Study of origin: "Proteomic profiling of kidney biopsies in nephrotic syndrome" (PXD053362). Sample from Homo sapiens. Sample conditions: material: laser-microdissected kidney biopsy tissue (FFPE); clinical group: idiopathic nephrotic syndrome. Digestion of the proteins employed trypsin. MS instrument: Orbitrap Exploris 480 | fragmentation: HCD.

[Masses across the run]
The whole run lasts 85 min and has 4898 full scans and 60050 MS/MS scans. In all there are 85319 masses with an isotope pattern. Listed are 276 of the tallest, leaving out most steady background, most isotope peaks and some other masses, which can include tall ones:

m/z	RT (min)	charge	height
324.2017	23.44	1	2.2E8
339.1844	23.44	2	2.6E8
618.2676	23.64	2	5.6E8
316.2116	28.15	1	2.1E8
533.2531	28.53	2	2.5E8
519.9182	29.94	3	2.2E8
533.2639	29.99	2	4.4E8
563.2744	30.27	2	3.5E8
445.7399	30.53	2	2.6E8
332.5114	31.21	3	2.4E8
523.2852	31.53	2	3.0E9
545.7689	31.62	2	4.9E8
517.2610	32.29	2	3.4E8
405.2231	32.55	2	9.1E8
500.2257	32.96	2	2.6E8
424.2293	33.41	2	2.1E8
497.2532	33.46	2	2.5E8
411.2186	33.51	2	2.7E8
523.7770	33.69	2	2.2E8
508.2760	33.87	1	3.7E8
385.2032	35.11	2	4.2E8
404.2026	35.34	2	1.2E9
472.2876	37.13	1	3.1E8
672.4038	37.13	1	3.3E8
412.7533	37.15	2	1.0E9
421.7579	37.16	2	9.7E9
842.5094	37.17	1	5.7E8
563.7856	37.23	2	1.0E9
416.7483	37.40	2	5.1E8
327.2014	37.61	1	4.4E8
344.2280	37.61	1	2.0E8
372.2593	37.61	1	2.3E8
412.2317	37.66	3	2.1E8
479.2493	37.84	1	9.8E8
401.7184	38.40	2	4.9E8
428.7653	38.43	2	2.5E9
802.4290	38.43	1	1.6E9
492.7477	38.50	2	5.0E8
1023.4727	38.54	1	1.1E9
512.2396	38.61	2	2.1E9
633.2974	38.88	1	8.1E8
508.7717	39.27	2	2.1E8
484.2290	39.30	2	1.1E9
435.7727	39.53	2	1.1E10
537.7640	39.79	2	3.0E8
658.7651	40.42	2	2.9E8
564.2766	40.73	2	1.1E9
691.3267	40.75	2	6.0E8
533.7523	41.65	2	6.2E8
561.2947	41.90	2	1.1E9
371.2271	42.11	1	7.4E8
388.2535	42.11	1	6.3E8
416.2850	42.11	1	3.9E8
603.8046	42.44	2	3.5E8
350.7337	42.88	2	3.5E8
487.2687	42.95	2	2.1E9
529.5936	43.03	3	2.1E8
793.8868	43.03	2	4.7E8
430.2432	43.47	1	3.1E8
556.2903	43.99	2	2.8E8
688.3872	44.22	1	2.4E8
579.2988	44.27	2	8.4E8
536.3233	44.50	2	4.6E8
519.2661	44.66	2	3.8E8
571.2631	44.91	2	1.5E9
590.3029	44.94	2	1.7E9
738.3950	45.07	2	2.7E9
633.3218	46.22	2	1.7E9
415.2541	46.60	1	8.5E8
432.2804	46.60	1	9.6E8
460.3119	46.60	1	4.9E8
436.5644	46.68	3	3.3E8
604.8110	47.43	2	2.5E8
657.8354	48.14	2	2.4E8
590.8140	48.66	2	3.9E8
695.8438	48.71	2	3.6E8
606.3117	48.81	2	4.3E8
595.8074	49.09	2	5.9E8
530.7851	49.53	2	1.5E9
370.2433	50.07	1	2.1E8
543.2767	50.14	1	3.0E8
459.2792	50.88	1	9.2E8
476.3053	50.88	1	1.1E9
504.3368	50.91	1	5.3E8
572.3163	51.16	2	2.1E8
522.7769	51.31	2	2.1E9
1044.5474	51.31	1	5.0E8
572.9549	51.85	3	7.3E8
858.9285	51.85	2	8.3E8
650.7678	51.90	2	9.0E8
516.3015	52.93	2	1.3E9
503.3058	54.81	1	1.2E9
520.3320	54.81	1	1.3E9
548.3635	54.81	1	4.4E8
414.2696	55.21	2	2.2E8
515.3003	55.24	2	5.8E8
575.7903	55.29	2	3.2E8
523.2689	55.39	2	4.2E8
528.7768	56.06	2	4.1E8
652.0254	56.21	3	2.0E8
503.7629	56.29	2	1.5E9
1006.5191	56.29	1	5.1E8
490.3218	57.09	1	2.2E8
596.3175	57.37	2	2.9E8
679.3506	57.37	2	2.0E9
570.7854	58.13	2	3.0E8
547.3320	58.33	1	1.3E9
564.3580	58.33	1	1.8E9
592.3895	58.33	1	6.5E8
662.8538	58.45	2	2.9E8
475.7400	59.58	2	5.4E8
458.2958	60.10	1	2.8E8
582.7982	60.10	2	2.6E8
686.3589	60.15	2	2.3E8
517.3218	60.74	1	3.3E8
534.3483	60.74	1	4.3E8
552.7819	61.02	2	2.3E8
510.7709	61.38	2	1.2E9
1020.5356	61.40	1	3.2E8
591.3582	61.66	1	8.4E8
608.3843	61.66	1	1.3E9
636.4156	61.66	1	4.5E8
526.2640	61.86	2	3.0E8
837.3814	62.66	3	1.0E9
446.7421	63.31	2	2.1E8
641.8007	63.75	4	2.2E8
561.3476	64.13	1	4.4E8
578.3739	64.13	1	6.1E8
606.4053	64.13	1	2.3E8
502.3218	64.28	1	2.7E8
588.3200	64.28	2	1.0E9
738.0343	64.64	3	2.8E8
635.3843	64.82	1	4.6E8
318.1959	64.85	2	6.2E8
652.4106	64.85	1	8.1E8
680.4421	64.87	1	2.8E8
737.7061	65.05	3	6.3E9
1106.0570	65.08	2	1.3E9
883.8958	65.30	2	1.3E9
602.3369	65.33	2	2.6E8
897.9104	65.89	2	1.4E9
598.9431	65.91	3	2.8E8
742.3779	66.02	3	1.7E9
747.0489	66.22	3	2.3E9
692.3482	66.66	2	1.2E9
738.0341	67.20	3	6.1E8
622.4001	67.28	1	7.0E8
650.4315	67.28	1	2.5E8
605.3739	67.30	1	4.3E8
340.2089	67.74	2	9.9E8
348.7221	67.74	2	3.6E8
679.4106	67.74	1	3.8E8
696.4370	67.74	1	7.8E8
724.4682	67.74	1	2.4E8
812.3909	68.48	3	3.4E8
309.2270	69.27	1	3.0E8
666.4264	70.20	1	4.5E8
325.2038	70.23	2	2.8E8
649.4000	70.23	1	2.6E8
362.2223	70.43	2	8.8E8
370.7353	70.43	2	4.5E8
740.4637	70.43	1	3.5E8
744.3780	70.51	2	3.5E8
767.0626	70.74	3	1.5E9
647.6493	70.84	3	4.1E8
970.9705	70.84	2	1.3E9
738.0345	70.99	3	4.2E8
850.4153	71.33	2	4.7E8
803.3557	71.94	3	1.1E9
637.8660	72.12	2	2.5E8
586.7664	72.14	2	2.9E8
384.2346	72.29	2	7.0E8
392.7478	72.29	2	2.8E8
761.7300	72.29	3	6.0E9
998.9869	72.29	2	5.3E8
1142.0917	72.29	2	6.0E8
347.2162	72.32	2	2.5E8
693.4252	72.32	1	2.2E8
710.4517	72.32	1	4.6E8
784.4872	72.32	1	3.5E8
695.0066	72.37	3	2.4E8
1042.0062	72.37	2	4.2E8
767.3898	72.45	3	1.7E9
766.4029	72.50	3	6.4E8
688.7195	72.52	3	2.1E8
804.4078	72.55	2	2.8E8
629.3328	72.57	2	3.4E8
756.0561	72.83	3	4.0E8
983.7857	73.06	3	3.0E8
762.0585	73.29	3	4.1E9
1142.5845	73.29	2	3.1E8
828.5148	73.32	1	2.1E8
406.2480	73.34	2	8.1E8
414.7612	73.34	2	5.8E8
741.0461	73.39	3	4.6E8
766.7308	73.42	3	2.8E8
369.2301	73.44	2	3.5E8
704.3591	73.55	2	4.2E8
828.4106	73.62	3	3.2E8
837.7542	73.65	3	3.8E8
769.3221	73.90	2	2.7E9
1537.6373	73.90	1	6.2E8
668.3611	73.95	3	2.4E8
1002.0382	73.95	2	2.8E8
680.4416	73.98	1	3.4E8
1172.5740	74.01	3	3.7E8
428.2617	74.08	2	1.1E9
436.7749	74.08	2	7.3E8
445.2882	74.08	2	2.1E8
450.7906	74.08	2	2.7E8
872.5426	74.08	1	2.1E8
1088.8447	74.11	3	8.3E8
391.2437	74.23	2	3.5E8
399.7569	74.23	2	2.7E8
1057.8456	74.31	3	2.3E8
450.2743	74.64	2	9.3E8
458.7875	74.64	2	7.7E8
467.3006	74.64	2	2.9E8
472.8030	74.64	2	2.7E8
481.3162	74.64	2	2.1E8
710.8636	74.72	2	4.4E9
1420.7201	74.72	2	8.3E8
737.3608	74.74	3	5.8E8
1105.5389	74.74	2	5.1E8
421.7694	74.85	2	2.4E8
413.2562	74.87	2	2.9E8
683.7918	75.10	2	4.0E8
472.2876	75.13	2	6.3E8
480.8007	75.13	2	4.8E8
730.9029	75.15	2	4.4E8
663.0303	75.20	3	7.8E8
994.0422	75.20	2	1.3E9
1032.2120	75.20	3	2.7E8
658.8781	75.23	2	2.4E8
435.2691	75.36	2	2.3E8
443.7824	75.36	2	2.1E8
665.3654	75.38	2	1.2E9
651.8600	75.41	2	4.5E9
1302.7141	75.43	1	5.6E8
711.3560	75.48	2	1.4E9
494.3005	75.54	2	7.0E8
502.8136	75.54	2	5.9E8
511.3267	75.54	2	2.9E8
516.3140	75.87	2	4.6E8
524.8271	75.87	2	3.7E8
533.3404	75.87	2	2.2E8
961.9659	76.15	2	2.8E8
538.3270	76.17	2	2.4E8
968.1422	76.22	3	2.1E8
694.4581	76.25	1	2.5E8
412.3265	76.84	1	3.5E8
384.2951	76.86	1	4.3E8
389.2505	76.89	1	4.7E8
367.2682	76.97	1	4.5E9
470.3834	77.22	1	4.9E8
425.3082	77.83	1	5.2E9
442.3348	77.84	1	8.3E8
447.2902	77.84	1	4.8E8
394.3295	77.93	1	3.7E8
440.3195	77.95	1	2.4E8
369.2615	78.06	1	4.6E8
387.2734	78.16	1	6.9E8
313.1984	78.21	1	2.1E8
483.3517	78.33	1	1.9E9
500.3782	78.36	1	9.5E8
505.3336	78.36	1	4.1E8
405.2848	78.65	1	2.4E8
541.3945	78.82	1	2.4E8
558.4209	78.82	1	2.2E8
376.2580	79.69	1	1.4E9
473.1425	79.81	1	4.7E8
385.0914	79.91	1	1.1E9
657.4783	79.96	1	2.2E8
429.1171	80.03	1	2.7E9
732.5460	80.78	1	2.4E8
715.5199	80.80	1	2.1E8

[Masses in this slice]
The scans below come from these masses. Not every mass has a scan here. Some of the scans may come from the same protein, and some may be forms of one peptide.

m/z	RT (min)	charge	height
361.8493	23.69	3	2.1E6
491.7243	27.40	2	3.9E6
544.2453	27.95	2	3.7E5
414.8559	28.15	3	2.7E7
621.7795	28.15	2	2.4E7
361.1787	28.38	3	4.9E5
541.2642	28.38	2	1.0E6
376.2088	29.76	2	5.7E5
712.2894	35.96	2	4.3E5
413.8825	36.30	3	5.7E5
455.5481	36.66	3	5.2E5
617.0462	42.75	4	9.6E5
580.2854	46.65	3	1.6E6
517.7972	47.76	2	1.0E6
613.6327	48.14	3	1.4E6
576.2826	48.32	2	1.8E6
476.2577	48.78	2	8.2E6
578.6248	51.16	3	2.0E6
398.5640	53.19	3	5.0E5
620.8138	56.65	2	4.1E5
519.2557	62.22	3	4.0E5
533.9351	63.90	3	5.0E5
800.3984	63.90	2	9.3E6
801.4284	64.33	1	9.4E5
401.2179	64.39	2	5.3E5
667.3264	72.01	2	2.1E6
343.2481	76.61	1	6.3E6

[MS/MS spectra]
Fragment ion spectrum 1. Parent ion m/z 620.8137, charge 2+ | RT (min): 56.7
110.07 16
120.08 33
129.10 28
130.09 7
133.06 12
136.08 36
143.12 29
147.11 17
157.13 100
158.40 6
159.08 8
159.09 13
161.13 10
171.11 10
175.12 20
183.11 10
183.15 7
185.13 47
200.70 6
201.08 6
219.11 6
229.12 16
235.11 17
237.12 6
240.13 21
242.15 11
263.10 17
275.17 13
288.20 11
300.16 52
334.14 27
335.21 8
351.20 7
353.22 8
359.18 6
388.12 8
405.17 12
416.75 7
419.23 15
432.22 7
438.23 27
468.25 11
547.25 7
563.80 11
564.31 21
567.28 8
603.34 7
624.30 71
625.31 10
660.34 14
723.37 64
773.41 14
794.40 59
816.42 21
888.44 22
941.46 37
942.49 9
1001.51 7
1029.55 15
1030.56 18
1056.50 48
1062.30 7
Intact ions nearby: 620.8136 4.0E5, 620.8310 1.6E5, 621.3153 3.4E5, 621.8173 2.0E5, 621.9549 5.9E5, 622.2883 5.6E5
Interpretation: none found

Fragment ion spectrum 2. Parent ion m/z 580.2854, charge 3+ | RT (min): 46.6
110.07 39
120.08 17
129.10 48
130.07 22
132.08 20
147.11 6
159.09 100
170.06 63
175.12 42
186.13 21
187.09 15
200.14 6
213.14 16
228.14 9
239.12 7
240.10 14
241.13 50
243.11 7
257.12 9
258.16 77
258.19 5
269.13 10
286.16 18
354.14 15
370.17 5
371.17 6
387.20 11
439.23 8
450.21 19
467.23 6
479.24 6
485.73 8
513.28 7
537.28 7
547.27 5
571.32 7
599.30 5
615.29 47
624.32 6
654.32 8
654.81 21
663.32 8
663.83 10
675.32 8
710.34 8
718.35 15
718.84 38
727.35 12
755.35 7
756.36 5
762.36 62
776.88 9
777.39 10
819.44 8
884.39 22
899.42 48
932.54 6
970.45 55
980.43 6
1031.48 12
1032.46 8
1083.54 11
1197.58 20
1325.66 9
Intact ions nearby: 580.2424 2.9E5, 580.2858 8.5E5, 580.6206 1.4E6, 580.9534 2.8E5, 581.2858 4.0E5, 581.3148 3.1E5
Interpretation: WVQQNIAHFGGNPDR (confidence 0.99)
Source protein: Cocaine esterase (CES2, O00748)
Peak labels: 175.12 y1, 387.20 y3, 615.29 y6, 762.36 y7, 899.42 y8, 450.21 y8²⁺, 970.45 y9, 485.73 y9²⁺, 1083.54 y10, 1197.58 y11, 599.30 y11²⁺, 1325.66 y12, 663.32 y12²⁺, 727.35 y13²⁺, 776.88 y14²⁺, 286.16 b2, 370.17 y3-NH3, 654.32 y12-H2O²⁺, 654.81 y12-NH3²⁺, 718.35 y13-H2O²⁺, 718.84 y13-NH3²⁺, 258.16 a2, 200.14 int. VQ-CO, 228.14 int. VQ, 243.11 int. QN, 257.12 int. QQ, 371.17 int. QQN, 110.07 imm(H), 120.08 imm(F), 159.09 imm(W), 663.83 y12²⁺ iso1, 777.39 y14²⁺ iso1

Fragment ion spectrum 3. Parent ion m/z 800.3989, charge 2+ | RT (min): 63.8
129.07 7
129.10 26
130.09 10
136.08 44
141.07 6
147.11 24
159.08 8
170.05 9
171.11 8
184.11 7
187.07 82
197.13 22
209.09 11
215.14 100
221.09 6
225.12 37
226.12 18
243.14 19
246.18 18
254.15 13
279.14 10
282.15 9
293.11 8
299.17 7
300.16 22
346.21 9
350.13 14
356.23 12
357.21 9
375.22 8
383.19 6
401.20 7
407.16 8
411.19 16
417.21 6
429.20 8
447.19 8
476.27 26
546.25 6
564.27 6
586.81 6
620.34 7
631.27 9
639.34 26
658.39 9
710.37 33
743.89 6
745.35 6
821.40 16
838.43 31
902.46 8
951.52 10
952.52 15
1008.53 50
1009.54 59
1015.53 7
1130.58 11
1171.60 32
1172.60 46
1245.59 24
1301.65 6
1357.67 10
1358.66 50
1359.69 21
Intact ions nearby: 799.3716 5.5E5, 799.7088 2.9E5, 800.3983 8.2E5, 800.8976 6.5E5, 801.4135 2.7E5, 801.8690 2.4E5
Interpretation: ELGEYGLQAYTEVK (confidence 0.99)
Source protein: Aldehyde dehydrogenase, mitochondrial (ALDH2, P05091)
Peak labels: 147.11 y1, 246.18 y2, 375.22 y3, 476.27 y4, 639.34 y5, 710.37 y6, 838.43 y7, 951.52 y8, 1008.53 y9, 1171.60 y10, 1357.67 y12, 243.14 b2, 300.16 b3, 429.20 b4, 129.10 y1-H2O, 130.09 y1-NH3, 357.21 y3-H2O, 821.40 y7-NH3, 225.12 b2-H2O, 282.15 b3-H2O, 411.19 b4-H2O, 631.27 b6-H2O, 215.14 a2, 401.20 a4, 159.08 int. GE-CO, 171.11 int. LG, 187.07 int. GE, 221.09 int. YG, 293.11 int. EY, 299.17 int. GLQ, 350.13 int. GEY, 407.16 int. GEYG, 136.08 imm(Y), 1009.54 y9 iso1

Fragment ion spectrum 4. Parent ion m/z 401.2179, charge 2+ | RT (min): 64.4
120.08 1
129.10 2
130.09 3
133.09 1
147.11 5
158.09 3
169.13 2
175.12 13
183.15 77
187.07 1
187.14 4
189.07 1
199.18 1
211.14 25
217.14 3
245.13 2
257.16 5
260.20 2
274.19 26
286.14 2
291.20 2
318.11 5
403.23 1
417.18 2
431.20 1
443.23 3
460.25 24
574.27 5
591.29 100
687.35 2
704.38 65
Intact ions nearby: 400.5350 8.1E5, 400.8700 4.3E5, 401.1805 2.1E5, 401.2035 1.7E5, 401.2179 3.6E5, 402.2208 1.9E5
Interpretation: PLMGEVR (confidence 0.99)
Source protein: Guanidino acid hydrolase, mitochondrial (AGMAT, Q9BSE5)
Peak labels: 175.12 y1, 274.19 y2, 403.23 y3, 460.25 y4, 591.29 y5, 704.38 y6, 211.14 b2, 158.09 y1-NH3, 257.16 y2-NH3, 443.23 y4-NH3, 574.27 y5-NH3, 687.35 y6-NH3, 183.15 a2, 187.07 int. GE, 189.07 int. MG, 217.14 int. LM-CO, 245.13 int. LM, 286.14 int. GEV, 318.11 int. MGE, 417.18 int. MGEV, 431.20 int. LMGE

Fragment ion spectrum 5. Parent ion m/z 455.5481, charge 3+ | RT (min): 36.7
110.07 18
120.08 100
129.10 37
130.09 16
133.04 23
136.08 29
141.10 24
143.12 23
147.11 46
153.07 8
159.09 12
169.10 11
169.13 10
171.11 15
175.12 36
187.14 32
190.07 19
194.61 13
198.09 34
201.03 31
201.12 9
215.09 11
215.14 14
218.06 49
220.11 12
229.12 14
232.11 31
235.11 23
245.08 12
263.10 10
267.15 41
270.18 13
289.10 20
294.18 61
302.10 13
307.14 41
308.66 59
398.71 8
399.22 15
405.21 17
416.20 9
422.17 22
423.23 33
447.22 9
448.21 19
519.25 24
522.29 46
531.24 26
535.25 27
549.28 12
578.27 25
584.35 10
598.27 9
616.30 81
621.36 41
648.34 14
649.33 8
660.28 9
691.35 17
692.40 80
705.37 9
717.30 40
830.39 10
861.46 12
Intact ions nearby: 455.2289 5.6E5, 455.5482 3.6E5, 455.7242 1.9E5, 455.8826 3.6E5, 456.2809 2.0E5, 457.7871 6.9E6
Interpretation: RC(cam)VDEGLLDC(cam)K (confidence 0.99)
Source protein: Guanidino acid hydrolase, mitochondrial (AGMAT, Q9BSE5)
Peak labels: 147.11 y1, 307.14 y2, 422.17 y3, 535.25 y4, 648.34 y5, 705.37 y6, 416.20 b3, 531.24 b4, 660.28 b5, 717.30 b6, 830.39 b7, 129.10 y1-H2O, 130.09 y1-NH3, 133.04 imm(C(cam))
Another precursor seems to contribute: GC(cam)AVVEFK/2 at m/z 455.23, with 218.06 b2, 289.10 b3, 294.18 y2, 423.23 y3, 522.29 y4, 621.36 y5, 692.40 y6

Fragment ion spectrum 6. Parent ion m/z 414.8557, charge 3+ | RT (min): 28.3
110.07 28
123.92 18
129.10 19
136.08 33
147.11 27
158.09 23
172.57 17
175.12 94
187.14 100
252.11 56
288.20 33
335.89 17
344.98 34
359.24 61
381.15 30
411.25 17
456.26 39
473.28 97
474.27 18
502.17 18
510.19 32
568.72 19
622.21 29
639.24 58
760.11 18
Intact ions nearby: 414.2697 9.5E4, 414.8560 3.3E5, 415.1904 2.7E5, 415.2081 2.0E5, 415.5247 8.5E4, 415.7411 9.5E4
Interpretation: NHEEEMNALR (confidence 0.99)
Source protein: Keratin, type I cytoskeletal 14 (KRT14, P02533) (or a close relative), a common contaminant
Peak labels: 175.12 y1, 288.20 y2, 359.24 y3, 473.28 y4, 252.11 b2, 381.15 b3, 510.19 b4, 639.24 b5, 158.09 y1-NH3, 456.26 y4-NH3, 622.21 b5-NH3, 110.07 imm(H)

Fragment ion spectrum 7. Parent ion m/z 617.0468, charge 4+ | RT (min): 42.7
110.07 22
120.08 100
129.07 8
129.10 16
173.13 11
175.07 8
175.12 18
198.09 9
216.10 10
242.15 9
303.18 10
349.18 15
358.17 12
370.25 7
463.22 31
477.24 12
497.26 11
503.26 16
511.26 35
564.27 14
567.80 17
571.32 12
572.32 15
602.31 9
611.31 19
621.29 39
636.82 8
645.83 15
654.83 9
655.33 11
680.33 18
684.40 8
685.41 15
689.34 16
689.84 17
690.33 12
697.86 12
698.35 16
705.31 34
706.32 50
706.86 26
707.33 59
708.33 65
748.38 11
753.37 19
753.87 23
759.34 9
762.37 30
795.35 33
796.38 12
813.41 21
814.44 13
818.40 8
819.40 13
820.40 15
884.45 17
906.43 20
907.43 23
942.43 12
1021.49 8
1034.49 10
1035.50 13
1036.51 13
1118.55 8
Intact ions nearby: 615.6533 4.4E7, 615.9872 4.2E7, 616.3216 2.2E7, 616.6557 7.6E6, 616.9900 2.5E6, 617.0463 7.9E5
Interpretation: RLLEGEDAHLSSSQFSSGSQSSR (confidence 0.99)
Source protein: Keratin, type I cytoskeletal 14 (KRT14, P02533) (or a close relative), a common contaminant
Peak labels: 175.12 y1, 349.18 y3, 477.24 y4, 564.27 y5, 621.29 y6, 708.33 y7, 795.35 y8, 942.43 y9, 813.41 b7, 884.45 b8, 1021.49 b9, 511.26 b9²⁺, 567.80 b10²⁺, 611.31 b11²⁺, 654.83 b12²⁺, 762.37 b14²⁺, 796.38 b7-NH3, 602.31 b11-H2O²⁺, 645.83 b12-H2O²⁺, 689.34 b13-H2O²⁺, 753.37 b14-H2O²⁺, 753.87 b14-NH3²⁺, 175.07 int. SS, 198.09 int. SQ-H2O, 216.10 int. SQ, 110.07 imm(H), 120.08 imm(F), 655.33 b12²⁺ iso1, 689.84 b13-H2O²⁺ iso1
Another precursor seems to contribute: KQISNLQQSISDAEQR/3 at m/z 615.65, with 303.18 y2, 370.25 b3, 503.26 y4, 571.32 b5, 684.40 b6, 705.31 y6, 818.40 y7

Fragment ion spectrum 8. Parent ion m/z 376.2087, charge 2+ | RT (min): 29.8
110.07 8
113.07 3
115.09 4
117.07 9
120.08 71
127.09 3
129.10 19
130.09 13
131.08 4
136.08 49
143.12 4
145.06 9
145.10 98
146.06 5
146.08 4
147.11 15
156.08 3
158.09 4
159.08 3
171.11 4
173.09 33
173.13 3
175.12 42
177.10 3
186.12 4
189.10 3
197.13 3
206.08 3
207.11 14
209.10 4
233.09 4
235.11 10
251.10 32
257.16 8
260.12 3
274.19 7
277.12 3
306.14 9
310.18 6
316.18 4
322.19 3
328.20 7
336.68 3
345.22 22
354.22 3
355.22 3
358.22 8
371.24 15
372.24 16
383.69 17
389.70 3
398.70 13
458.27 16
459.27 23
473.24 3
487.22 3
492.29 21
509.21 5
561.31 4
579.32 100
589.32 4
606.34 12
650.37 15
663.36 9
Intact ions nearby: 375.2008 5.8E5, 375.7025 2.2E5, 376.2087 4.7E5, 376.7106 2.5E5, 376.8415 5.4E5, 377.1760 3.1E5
Interpretation: TASFAVR (confidence 0.95)
Source protein: Sorting and assembly machinery component 50 homolog (SAMM50, Q9Y512)
Peak labels: 175.12 y1, 274.19 y2, 345.22 y3, 492.29 y4, 579.32 y5, 650.37 y6, 173.09 b2, 260.12 b3, 158.09 y1-NH3, 257.16 y2-NH3, 328.20 y3-NH3, 561.31 y5-H2O, 145.10 a2, 131.08 int. AS-CO, 143.12 int. AV-CO, 159.08 int. AS, 171.11 int. AV, 207.11 int. SF-CO, 235.11 int. SF, 306.14 int. ASF, 120.08 imm(F)

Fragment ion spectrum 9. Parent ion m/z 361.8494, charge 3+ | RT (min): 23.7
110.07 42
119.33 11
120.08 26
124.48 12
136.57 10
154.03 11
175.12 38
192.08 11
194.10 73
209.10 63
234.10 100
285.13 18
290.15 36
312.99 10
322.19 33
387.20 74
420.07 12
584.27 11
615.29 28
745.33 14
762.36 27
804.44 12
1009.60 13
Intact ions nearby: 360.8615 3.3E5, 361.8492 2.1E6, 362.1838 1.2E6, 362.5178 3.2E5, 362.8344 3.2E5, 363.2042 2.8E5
Relative to scan 2, the neutral mass is about 655.31 Da lighter. Recurring here: that scan's y1, y3, y6 and y7.
Interpretation: IAHFGGNPDR (confidence 0.99)
Source protein: Cocaine esterase (CES2, O00748)
Peak labels: 175.12 y1, 290.15 y2, 387.20 y3, 194.10 y3²⁺, 615.29 y6, 762.36 y7, 322.19 b3, 136.57 y2-H2O²⁺, 745.33 y7-NH3, 209.10 int. AH, 285.13 int. HF, 110.07 imm(H), 120.08 imm(F)

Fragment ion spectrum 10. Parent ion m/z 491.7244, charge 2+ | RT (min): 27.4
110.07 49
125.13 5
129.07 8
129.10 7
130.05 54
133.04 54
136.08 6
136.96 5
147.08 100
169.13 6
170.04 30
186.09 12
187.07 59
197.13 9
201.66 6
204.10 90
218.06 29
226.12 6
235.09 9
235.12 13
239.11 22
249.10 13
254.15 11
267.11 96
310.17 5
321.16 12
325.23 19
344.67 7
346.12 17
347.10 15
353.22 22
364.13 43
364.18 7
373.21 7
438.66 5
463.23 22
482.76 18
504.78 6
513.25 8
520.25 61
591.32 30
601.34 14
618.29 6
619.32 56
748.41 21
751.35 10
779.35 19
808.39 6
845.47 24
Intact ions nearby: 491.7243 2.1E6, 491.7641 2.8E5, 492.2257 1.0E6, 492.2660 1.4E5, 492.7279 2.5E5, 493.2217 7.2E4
Interpretation: HEPVGVC(cam)GQ (confidence 0.99)
Source protein: Aldehyde dehydrogenase, mitochondrial (ALDH2, P05091) (or a close relative)
Peak labels: 147.08 y1, 204.10 y2, 364.13 y3, 267.11 b2, 463.23 b4, 520.25 b5, 619.32 b6, 779.35 b7, 129.07 y1-H2O, 130.05 y1-NH3, 186.09 y2-H2O, 187.07 y2-NH3, 346.12 y3-H2O, 347.10 y3-NH3, 249.10 b2-H2O, 239.11 a2, 591.32 a6, 169.13 int. PV-CO, 197.13 int. PV, 218.06 int. C(cam)G, 254.15 int. PVG, 353.22 int. PVGV, 513.25 int. PVGVC(cam), 110.07 imm(H), 133.04 imm(C(cam))

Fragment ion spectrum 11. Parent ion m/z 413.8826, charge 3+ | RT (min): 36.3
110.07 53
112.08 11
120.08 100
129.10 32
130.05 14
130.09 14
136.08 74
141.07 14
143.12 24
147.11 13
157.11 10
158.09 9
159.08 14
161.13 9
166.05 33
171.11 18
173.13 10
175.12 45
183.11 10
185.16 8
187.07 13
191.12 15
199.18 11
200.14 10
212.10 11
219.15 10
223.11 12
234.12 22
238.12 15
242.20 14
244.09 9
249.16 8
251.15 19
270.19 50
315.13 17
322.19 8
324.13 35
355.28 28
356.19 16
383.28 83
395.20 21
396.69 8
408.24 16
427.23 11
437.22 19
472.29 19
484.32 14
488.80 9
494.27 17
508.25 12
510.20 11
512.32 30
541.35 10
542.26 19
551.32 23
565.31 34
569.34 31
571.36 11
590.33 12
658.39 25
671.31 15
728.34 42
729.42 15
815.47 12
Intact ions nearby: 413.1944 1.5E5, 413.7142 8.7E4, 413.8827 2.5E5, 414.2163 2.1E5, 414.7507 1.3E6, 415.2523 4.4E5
Interpretation: RLLEGEDAHLS (confidence 0.99)
Source protein: Keratin, type I cytoskeletal 14 (KRT14, P02533) (or a close relative), a common contaminant
Peak labels: 356.19 y3, 427.23 y4, 542.26 y5, 671.31 y6, 270.19 b2, 383.28 b3, 512.32 b4, 569.34 b5, 242.20 a2, 355.28 a3, 484.32 a4, 541.35 a5, 322.19 int. AHL, 324.13 int. DAH, 437.22 int. DAHL, 110.07 imm(H)

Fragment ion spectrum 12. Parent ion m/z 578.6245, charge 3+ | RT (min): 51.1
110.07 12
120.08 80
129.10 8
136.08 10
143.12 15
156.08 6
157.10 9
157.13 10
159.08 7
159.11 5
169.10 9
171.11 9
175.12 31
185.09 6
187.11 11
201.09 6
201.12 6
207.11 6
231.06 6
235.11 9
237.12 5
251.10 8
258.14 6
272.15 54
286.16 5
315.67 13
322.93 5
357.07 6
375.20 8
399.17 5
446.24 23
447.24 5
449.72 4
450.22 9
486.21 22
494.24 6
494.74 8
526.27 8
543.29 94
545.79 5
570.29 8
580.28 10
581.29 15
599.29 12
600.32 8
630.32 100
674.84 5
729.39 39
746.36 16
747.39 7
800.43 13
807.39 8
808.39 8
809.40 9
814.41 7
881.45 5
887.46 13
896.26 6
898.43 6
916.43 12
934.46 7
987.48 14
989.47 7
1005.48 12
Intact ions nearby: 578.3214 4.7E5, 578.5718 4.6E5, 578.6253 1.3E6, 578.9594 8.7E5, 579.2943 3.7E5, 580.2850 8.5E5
Interpretation: FNHSIFTSAVSPAAER (confidence 0.99)
Source protein: Isoform 2 of Electrogenic sodium bicarbonate cotransporter 1 (SLC4A4, Q9Y6R1-2) (or a close relative)
Peak labels: 175.12 y1, 375.20 y3, 446.24 y4, 543.29 y5, 272.15 y5²⁺, 630.32 y6, 315.67 y6²⁺, 729.39 y7, 800.43 y8, 887.46 y9, 399.17 b3, 486.21 b4, 599.29 b5, 746.36 b6, 1005.48 b9, 526.27 y5-NH3, 581.29 b5-H2O, 916.43 b8-H2O, 987.48 b9-H2O, 494.24 b9-H2O²⁺, 143.12 int. AV-CO, 157.10 int. SP-CO, 159.08 int. SA, 159.11 int. VS-CO, 169.10 int. PA, 171.11 int. AV, 185.09 int. SP, 187.11 int. VS, 201.09 int. AE, 201.12 int. SI, 258.14 int. SAV, 110.07 imm(H), 120.08 imm(F)

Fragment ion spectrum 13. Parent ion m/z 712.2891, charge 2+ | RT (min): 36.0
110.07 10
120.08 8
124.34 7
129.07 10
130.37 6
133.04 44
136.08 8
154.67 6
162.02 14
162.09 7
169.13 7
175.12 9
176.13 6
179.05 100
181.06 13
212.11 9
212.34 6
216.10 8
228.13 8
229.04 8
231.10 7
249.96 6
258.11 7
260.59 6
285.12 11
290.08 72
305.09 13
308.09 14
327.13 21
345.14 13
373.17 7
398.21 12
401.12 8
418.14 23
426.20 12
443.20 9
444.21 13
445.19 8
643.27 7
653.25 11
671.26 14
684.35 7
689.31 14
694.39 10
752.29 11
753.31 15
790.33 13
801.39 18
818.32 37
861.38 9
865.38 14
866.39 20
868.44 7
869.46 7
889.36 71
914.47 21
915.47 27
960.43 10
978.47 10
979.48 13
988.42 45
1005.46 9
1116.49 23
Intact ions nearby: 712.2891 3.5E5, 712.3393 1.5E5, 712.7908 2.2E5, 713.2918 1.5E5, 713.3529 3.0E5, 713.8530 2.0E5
Interpretation: SGC(cam)AASHFAVQEC(cam) (confidence 0.99)
Source protein: Cytochrome c oxidase assembly factor 4 homolog, mitochondrial (COA4, Q9NYJ1)
Peak labels: 179.05 y1, 308.09 y2, 305.09 b3, 671.26 b7, 818.32 b8, 889.36 b9, 1116.49 b11, 290.08 y2-H2O, 418.14 y3-H2O, 653.25 b7-H2O, 327.13 b7-H2O²⁺, 643.27 a7, 790.33 a8, 228.13 int. VQ, 258.11 int. QE, 443.20 int. ASHF, 110.07 imm(H), 120.08 imm(F), 133.04 imm(C(cam))

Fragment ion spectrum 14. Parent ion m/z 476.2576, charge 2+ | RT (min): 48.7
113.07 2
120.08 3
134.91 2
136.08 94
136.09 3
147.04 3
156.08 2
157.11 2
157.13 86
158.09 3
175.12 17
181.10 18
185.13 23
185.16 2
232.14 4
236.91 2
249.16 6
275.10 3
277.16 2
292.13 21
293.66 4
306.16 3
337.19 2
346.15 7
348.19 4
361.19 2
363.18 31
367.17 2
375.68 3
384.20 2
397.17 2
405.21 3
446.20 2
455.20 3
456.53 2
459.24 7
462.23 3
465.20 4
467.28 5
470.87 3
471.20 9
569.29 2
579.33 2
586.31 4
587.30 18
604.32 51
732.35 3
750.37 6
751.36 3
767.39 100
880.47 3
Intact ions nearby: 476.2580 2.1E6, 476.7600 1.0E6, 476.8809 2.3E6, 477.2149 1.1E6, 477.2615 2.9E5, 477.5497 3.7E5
Interpretation: ALYQLGMR (confidence 0.99)
Source protein: Dipeptidase 1 (DPEP1, P16444)
Peak labels: 175.12 y1, 306.16 y2, 363.18 y3, 604.32 y5, 767.39 y6, 384.20 y6²⁺, 880.47 y7, 185.13 b2, 348.19 b3, 157.11 y1-H2O, 158.09 y1-NH3, 346.15 y3-NH3, 459.24 y4-NH3, 587.30 y5-NH3, 750.37 y6-NH3, 375.68 y6-NH3²⁺, 157.13 a2, 249.16 int. LY-CO, 277.16 int. LY, 292.13 int. YQ, 405.21 int. LYQ, 136.08 imm(Y)

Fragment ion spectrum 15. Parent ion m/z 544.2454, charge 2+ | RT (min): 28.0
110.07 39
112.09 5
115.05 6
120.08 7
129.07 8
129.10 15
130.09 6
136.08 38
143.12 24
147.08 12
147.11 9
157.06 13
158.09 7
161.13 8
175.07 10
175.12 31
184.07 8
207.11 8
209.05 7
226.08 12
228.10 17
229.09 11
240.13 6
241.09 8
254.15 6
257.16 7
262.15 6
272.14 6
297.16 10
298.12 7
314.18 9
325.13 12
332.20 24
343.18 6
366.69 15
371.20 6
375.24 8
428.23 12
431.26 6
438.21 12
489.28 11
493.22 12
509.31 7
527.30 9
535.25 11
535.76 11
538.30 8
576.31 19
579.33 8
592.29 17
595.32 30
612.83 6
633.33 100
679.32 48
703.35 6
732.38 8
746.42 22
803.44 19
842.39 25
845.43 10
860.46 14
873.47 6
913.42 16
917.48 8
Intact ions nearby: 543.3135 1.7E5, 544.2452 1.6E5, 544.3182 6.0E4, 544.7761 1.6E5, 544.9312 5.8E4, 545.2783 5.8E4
Interpretation: SSAYSVC(cam)ASR (confidence 0.99)
Source protein: Dipeptidase 1 (DPEP1, P16444)
Peak labels: 175.12 y1, 262.15 y2, 493.22 y4, 592.29 y5, 679.32 y6, 842.39 y7, 913.42 y8, 175.07 b2, 158.09 y1-NH3, 157.06 b2-H2O, 228.10 b3-H2O, 147.08 a2, 535.25 precursor-H2O²⁺, 112.09 imm(R-NH3), 136.08 imm(Y)

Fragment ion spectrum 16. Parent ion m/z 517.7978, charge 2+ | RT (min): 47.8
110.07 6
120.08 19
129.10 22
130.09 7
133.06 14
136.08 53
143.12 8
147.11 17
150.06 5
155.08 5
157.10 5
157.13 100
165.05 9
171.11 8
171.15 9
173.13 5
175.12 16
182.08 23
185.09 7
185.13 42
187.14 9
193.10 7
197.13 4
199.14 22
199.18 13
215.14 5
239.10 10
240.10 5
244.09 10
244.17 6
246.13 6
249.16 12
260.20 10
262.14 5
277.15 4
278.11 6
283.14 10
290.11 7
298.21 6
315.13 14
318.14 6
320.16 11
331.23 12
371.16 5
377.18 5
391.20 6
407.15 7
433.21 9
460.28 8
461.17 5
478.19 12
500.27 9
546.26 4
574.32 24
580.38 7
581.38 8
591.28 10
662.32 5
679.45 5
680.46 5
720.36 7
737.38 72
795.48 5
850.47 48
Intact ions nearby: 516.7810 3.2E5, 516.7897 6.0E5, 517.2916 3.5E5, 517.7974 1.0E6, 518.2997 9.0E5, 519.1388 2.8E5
Interpretation: ALIYNEALK (confidence 0.99)
Source protein: Protein S100-A6 (S100A6, P06703)
Peak labels: 147.11 y1, 260.20 y2, 331.23 y3, 460.28 y4, 574.32 y5, 737.38 y6, 850.47 y7, 185.13 b2, 298.21 b3, 129.10 y1-H2O, 130.09 y1-NH3, 720.36 y6-NH3, 157.13 a2, 244.09 int. NE, 249.16 int. IY-CO, 277.15 int. IY, 278.11 int. YN, 315.13 int. NEA, 391.20 int. IYN, 407.15 int. YNE, 478.19 int. YNEA, 136.08 imm(Y)

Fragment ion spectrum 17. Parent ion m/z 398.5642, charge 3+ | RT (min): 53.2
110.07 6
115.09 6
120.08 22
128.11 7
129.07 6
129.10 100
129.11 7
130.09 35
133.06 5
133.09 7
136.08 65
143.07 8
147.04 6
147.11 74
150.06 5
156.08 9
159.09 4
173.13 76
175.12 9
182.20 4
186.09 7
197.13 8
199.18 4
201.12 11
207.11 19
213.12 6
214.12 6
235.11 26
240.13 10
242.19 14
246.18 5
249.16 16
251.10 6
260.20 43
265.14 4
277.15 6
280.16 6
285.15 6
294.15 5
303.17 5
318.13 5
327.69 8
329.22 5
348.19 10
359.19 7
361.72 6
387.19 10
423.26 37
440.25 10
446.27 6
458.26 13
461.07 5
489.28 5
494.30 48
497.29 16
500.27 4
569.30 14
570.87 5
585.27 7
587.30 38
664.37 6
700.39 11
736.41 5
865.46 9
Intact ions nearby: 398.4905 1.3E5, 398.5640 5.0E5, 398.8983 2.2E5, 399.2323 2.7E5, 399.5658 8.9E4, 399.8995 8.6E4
Interpretation: SLKEELAYLK (confidence 0.99)
Source protein: Keratin, type I cytoskeletal 14 (KRT14, P02533) (or a close relative), a common contaminant
Peak labels: 147.11 y1, 260.20 y2, 423.26 y3, 494.30 y4, 736.41 y6, 865.46 y7, 497.29 y8²⁺, 201.12 b2, 329.22 b3, 458.26 b4, 587.30 b5, 294.15 b5²⁺, 700.39 b6, 129.10 y1-H2O, 130.09 y1-NH3, 242.19 y2-H2O, 440.25 b4-H2O, 569.30 b5-H2O, 285.15 b5-H2O²⁺, 173.13 a2, 207.11 int. AY-CO, 235.11 int. AY, 249.16 int. YL-CO, 277.15 int. YL, 348.19 int. LAY, 387.19 int. KEE, 500.27 int. LKEE, 136.08 imm(Y)

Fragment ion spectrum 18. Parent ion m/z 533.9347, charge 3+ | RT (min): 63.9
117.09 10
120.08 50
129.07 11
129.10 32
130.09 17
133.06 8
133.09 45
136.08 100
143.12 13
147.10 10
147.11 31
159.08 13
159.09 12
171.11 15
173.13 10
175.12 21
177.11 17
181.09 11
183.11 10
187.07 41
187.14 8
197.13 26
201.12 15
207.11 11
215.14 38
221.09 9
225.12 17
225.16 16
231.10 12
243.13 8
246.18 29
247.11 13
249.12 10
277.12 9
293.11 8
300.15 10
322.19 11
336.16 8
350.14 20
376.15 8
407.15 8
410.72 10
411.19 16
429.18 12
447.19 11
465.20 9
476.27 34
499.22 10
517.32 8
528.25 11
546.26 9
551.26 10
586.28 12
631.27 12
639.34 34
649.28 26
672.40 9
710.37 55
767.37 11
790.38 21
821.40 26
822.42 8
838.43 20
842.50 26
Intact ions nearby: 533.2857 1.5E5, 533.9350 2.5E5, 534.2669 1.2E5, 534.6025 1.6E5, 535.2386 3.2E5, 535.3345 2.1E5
Same neutral mass as scan 3, at another charge and at about the same time. Shared peaks include scan 3's b2, b3, y1, y2, y4, y5, y6 and y7.
Interpretation: ELGEYGLQAYTEVK (confidence 0.99)
Source protein: Aldehyde dehydrogenase, mitochondrial (ALDH2, P05091)
Peak labels: 147.11 y1, 246.18 y2, 476.27 y4, 639.34 y5, 710.37 y6, 838.43 y7, 243.13 b2, 300.15 b3, 649.28 b6, 129.10 y1-H2O, 130.09 y1-NH3, 821.40 y7-NH3, 410.72 y7-H2O²⁺, 225.12 b2-H2O, 411.19 b4-H2O, 631.27 b6-H2O, 215.14 a2, 143.12 int. LG-CO, 159.08 int. GE-CO, 171.11 int. LG, 187.07 int. GE, 221.09 int. YG, 231.10 int. TE, 293.11 int. EY, 336.16 int. AYT, 350.14 int. GEY, 407.15 int. GEYG, 465.20 int. AYTE, 136.08 imm(Y)

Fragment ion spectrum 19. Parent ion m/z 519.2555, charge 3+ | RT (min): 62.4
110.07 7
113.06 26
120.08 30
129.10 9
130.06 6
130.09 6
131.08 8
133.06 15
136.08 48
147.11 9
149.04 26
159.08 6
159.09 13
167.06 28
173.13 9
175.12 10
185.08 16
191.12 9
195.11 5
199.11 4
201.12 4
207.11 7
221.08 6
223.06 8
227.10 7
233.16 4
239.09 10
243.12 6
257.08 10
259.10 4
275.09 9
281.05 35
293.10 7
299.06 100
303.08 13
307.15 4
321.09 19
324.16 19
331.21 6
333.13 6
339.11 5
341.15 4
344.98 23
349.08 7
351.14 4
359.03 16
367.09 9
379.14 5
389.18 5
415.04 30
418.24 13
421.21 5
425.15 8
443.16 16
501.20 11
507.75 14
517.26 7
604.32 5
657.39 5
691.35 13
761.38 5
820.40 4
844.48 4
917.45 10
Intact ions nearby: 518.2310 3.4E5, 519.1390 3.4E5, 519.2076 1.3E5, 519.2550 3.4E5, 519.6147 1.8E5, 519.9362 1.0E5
Interpretation: FAPPEPPESWSGVR (confidence 0.99)
Source protein: Cocaine esterase (CES2, O00748)
Peak labels: 175.12 y1, 331.21 y3, 418.24 y4, 604.32 y5, 691.35 y6, 820.40 y7, 917.45 y8, 507.75 y9²⁺, 191.12 a2, 120.08 imm(F), 159.09 imm(W)

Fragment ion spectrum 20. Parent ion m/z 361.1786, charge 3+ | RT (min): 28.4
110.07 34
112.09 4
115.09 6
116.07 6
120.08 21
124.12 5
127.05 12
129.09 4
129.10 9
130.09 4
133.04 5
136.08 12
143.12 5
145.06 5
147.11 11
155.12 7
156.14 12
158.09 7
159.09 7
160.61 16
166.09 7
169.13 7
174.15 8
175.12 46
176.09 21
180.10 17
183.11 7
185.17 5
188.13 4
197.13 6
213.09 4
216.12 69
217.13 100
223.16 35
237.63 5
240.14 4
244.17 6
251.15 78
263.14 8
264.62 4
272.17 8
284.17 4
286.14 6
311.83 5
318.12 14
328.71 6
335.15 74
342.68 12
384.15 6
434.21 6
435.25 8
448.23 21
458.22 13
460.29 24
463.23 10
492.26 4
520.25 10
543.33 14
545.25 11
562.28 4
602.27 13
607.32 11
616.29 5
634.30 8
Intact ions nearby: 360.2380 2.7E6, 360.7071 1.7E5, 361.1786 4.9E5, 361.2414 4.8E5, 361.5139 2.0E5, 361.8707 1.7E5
Interpretation: HLPDGNIC(cam)R (confidence 0.99)
Source protein: Serine hydrolase BPHL (BPHL, Q86WA6)
Peak labels: 175.12 y1, 335.15 y2, 448.23 y3, 562.28 y4, 251.15 b2, 463.23 b4, 520.25 b5, 634.30 b6, 158.09 y1-NH3, 318.12 y2-NH3, 545.25 y4-NH3, 602.27 y5-NH3, 616.29 b6-H2O, 223.16 a2, 492.26 a5, 384.15 int. PDGN, 110.07 imm(H), 112.09 imm(R-NH3), 133.04 imm(C(cam))

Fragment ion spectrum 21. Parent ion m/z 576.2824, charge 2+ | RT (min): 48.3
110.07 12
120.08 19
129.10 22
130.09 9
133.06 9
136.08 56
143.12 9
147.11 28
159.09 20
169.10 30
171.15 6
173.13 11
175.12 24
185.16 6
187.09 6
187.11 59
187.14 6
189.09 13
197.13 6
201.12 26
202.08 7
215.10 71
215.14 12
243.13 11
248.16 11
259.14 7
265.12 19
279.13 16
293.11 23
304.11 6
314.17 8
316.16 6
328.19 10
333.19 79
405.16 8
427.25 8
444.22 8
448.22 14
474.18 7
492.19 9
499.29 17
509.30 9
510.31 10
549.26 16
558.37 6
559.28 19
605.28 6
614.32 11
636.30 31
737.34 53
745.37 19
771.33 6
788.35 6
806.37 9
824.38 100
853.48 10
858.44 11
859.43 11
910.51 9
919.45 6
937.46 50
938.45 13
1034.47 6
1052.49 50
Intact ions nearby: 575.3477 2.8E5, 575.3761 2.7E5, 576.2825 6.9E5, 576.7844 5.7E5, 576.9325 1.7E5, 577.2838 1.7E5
Interpretation: VDLSTSTDWK (confidence 0.99)
Source protein: ADP-ribose glycohydrolase MACROD1 (MACROD1, Q9BQ69)
Peak labels: 147.11 y1, 333.19 y2, 448.22 y3, 549.26 y4, 636.30 y5, 737.34 y6, 824.38 y7, 937.46 y8, 1052.49 y9, 215.10 b2, 328.19 b3, 129.10 y1-H2O, 130.09 y1-NH3, 806.37 y7-H2O, 919.45 y8-H2O, 1034.47 y9-H2O, 187.11 a2, 173.13 int. LS-CO, 189.09 int. ST, 201.12 int. LS, 304.11 int. STD, 405.16 int. TSTD, 159.09 imm(W)

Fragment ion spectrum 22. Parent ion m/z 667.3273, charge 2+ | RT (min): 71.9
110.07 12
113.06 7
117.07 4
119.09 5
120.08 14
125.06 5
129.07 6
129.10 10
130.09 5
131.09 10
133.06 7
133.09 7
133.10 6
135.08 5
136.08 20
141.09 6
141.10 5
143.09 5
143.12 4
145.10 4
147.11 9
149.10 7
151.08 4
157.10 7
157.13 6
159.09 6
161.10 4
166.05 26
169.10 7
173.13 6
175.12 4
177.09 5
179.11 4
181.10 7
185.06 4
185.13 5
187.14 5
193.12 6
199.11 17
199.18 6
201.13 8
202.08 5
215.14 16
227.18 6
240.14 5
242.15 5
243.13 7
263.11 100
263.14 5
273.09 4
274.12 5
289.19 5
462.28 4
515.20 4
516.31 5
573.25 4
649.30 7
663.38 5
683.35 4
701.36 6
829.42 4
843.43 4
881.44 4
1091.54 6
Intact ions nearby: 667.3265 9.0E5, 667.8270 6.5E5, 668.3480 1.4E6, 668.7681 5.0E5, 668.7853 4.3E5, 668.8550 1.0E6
Interpretation: APALGGSFAGLEPM(ox) (confidence 0.60) / APALGGSFAGLEP(ox)M (confidence 0.05)
Source protein: Acyl-coenzyme A thioesterase 1 (ACOT1, Q86TX2) (or a close relative), if the peptide is right
Peak labels for the leading candidate: 166.05 y1, 263.11 y2, 169.10 b2, 240.14 b3, 701.36 b8, 829.42 b10, 199.11 y2-CH4SO, 683.35 b8-H2O, 141.10 a2, 202.08 int. GGS, 242.15 int. ALG, 120.08 imm(F)

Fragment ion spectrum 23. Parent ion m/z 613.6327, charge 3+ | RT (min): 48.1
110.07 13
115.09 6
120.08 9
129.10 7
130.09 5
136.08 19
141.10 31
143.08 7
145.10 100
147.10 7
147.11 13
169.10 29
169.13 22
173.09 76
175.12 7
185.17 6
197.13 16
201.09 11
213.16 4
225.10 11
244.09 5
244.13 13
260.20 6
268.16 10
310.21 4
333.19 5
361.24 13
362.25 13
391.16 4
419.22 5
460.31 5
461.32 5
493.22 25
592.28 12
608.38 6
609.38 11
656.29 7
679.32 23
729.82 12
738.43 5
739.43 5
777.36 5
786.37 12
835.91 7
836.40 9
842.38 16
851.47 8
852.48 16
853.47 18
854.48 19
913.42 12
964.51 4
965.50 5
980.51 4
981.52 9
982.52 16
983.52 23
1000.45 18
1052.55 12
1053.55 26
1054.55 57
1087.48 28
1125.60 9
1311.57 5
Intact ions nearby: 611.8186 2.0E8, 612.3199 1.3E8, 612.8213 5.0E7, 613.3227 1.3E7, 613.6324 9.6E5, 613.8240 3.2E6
Against scan 15, this peptide measures about 751.40 Da heavier. Shared peaks include that scan's y1, y4, y5, y6, y7 and y8.
Interpretation: APVIFSHSSAYSVC(cam)ASR (confidence 0.99)
Source protein: Dipeptidase 1 (DPEP1, P16444)
Peak labels: 175.12 y1, 333.19 y3, 493.22 y4, 592.28 y5, 679.32 y6, 842.38 y7, 913.42 y8, 1000.45 y9, 1087.48 y10, 1311.57 y12, 656.29 y12²⁺, 729.82 y13²⁺, 786.37 y14²⁺, 835.91 y15²⁺, 169.10 b2, 268.16 b3, 777.36 y14-H2O²⁺, 141.10 a2, 310.21 int. PVI, 110.07 imm(H), 120.08 imm(F), 136.08 imm(Y), 836.40 y15²⁺ iso1

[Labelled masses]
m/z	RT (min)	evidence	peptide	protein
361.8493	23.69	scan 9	IAHFGGNPDR	CES2
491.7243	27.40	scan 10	HEPVGVC(cam)GQ	ALDH2 (or a close relative)
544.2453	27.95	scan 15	SSAYSVC(cam)ASR	DPEP1
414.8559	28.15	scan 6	NHEEEMNALR	KRT14 (or a close relative), a contaminant
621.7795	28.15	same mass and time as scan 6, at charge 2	NHEEEMNALR	KRT14 (or a close relative), a contaminant
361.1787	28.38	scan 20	HLPDGNIC(cam)R	BPHL
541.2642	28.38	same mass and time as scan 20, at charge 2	HLPDGNIC(cam)R	BPHL
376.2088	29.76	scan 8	TASFAVR	SAMM50
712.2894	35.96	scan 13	SGC(cam)AASHFAVQEC(cam)	COA4
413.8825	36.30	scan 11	RLLEGEDAHLS	KRT14 (or a close relative), a contaminant
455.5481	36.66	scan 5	RC(cam)VDEGLLDC(cam)K	AGMAT
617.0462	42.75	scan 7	RLLEGEDAHLSSSQFSSGSQSSR	KRT14 (or a close relative), a contaminant
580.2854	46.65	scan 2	WVQQNIAHFGGNPDR	CES2
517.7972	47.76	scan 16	ALIYNEALK	S100A6
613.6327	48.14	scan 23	APVIFSHSSAYSVC(cam)ASR	DPEP1
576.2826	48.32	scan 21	VDLSTSTDWK	MACROD1
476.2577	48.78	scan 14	ALYQLGMR	DPEP1
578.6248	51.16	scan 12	FNHSIFTSAVSPAAER	SLC4A4 (or a close relative)
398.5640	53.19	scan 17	SLKEELAYLK	KRT14 (or a close relative), a contaminant
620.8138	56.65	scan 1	not assigned	-
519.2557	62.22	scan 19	FAPPEPPESWSGVR	CES2
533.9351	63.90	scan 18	ELGEYGLQAYTEVK	ALDH2
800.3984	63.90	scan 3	ELGEYGLQAYTEVK	ALDH2
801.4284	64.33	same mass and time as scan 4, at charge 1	PLMGEVR	AGMAT
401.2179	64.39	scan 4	PLMGEVR	AGMAT
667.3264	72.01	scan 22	APALGGSFAGLEPM(ox) (uncertain)	ACOT1 (or a close relative), if the peptide is right
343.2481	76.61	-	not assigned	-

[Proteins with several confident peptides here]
- Scans 2, 9 and 19: 3 peptides of Cocaine esterase (CES2, O00748). These scans cover residues 73-86 and 207-221 of its 559 residues.
- Scans 3, 10 and 18: 2 peptides of Aldehyde dehydrogenase, mitochondrial (ALDH2, P05091). These scans cover residues 173-181 and 493-506 of its 517 residues. 1 of the peptides could also come from a close relative.
- Scans 4 and 5: 2 peptides of Guanidino acid hydrolase, mitochondrial (AGMAT, Q9BSE5). These scans cover residues 207-217 and 257-263 of its 352 residues.
- Scans 6, 7, 11 and 17: 4 peptides of Keratin, type I cytoskeletal 14 (KRT14, P02533), a common contaminant. These scans cover residues 241-250, 252-261 and 417-439 of its 472 residues. 2 of the peptides could also come from a close relative.
- Scans 14, 15 and 23: 3 peptides of Dipeptidase 1 (DPEP1, P16444). These scans cover residues 155-162 and 229-245 of its 411 residues.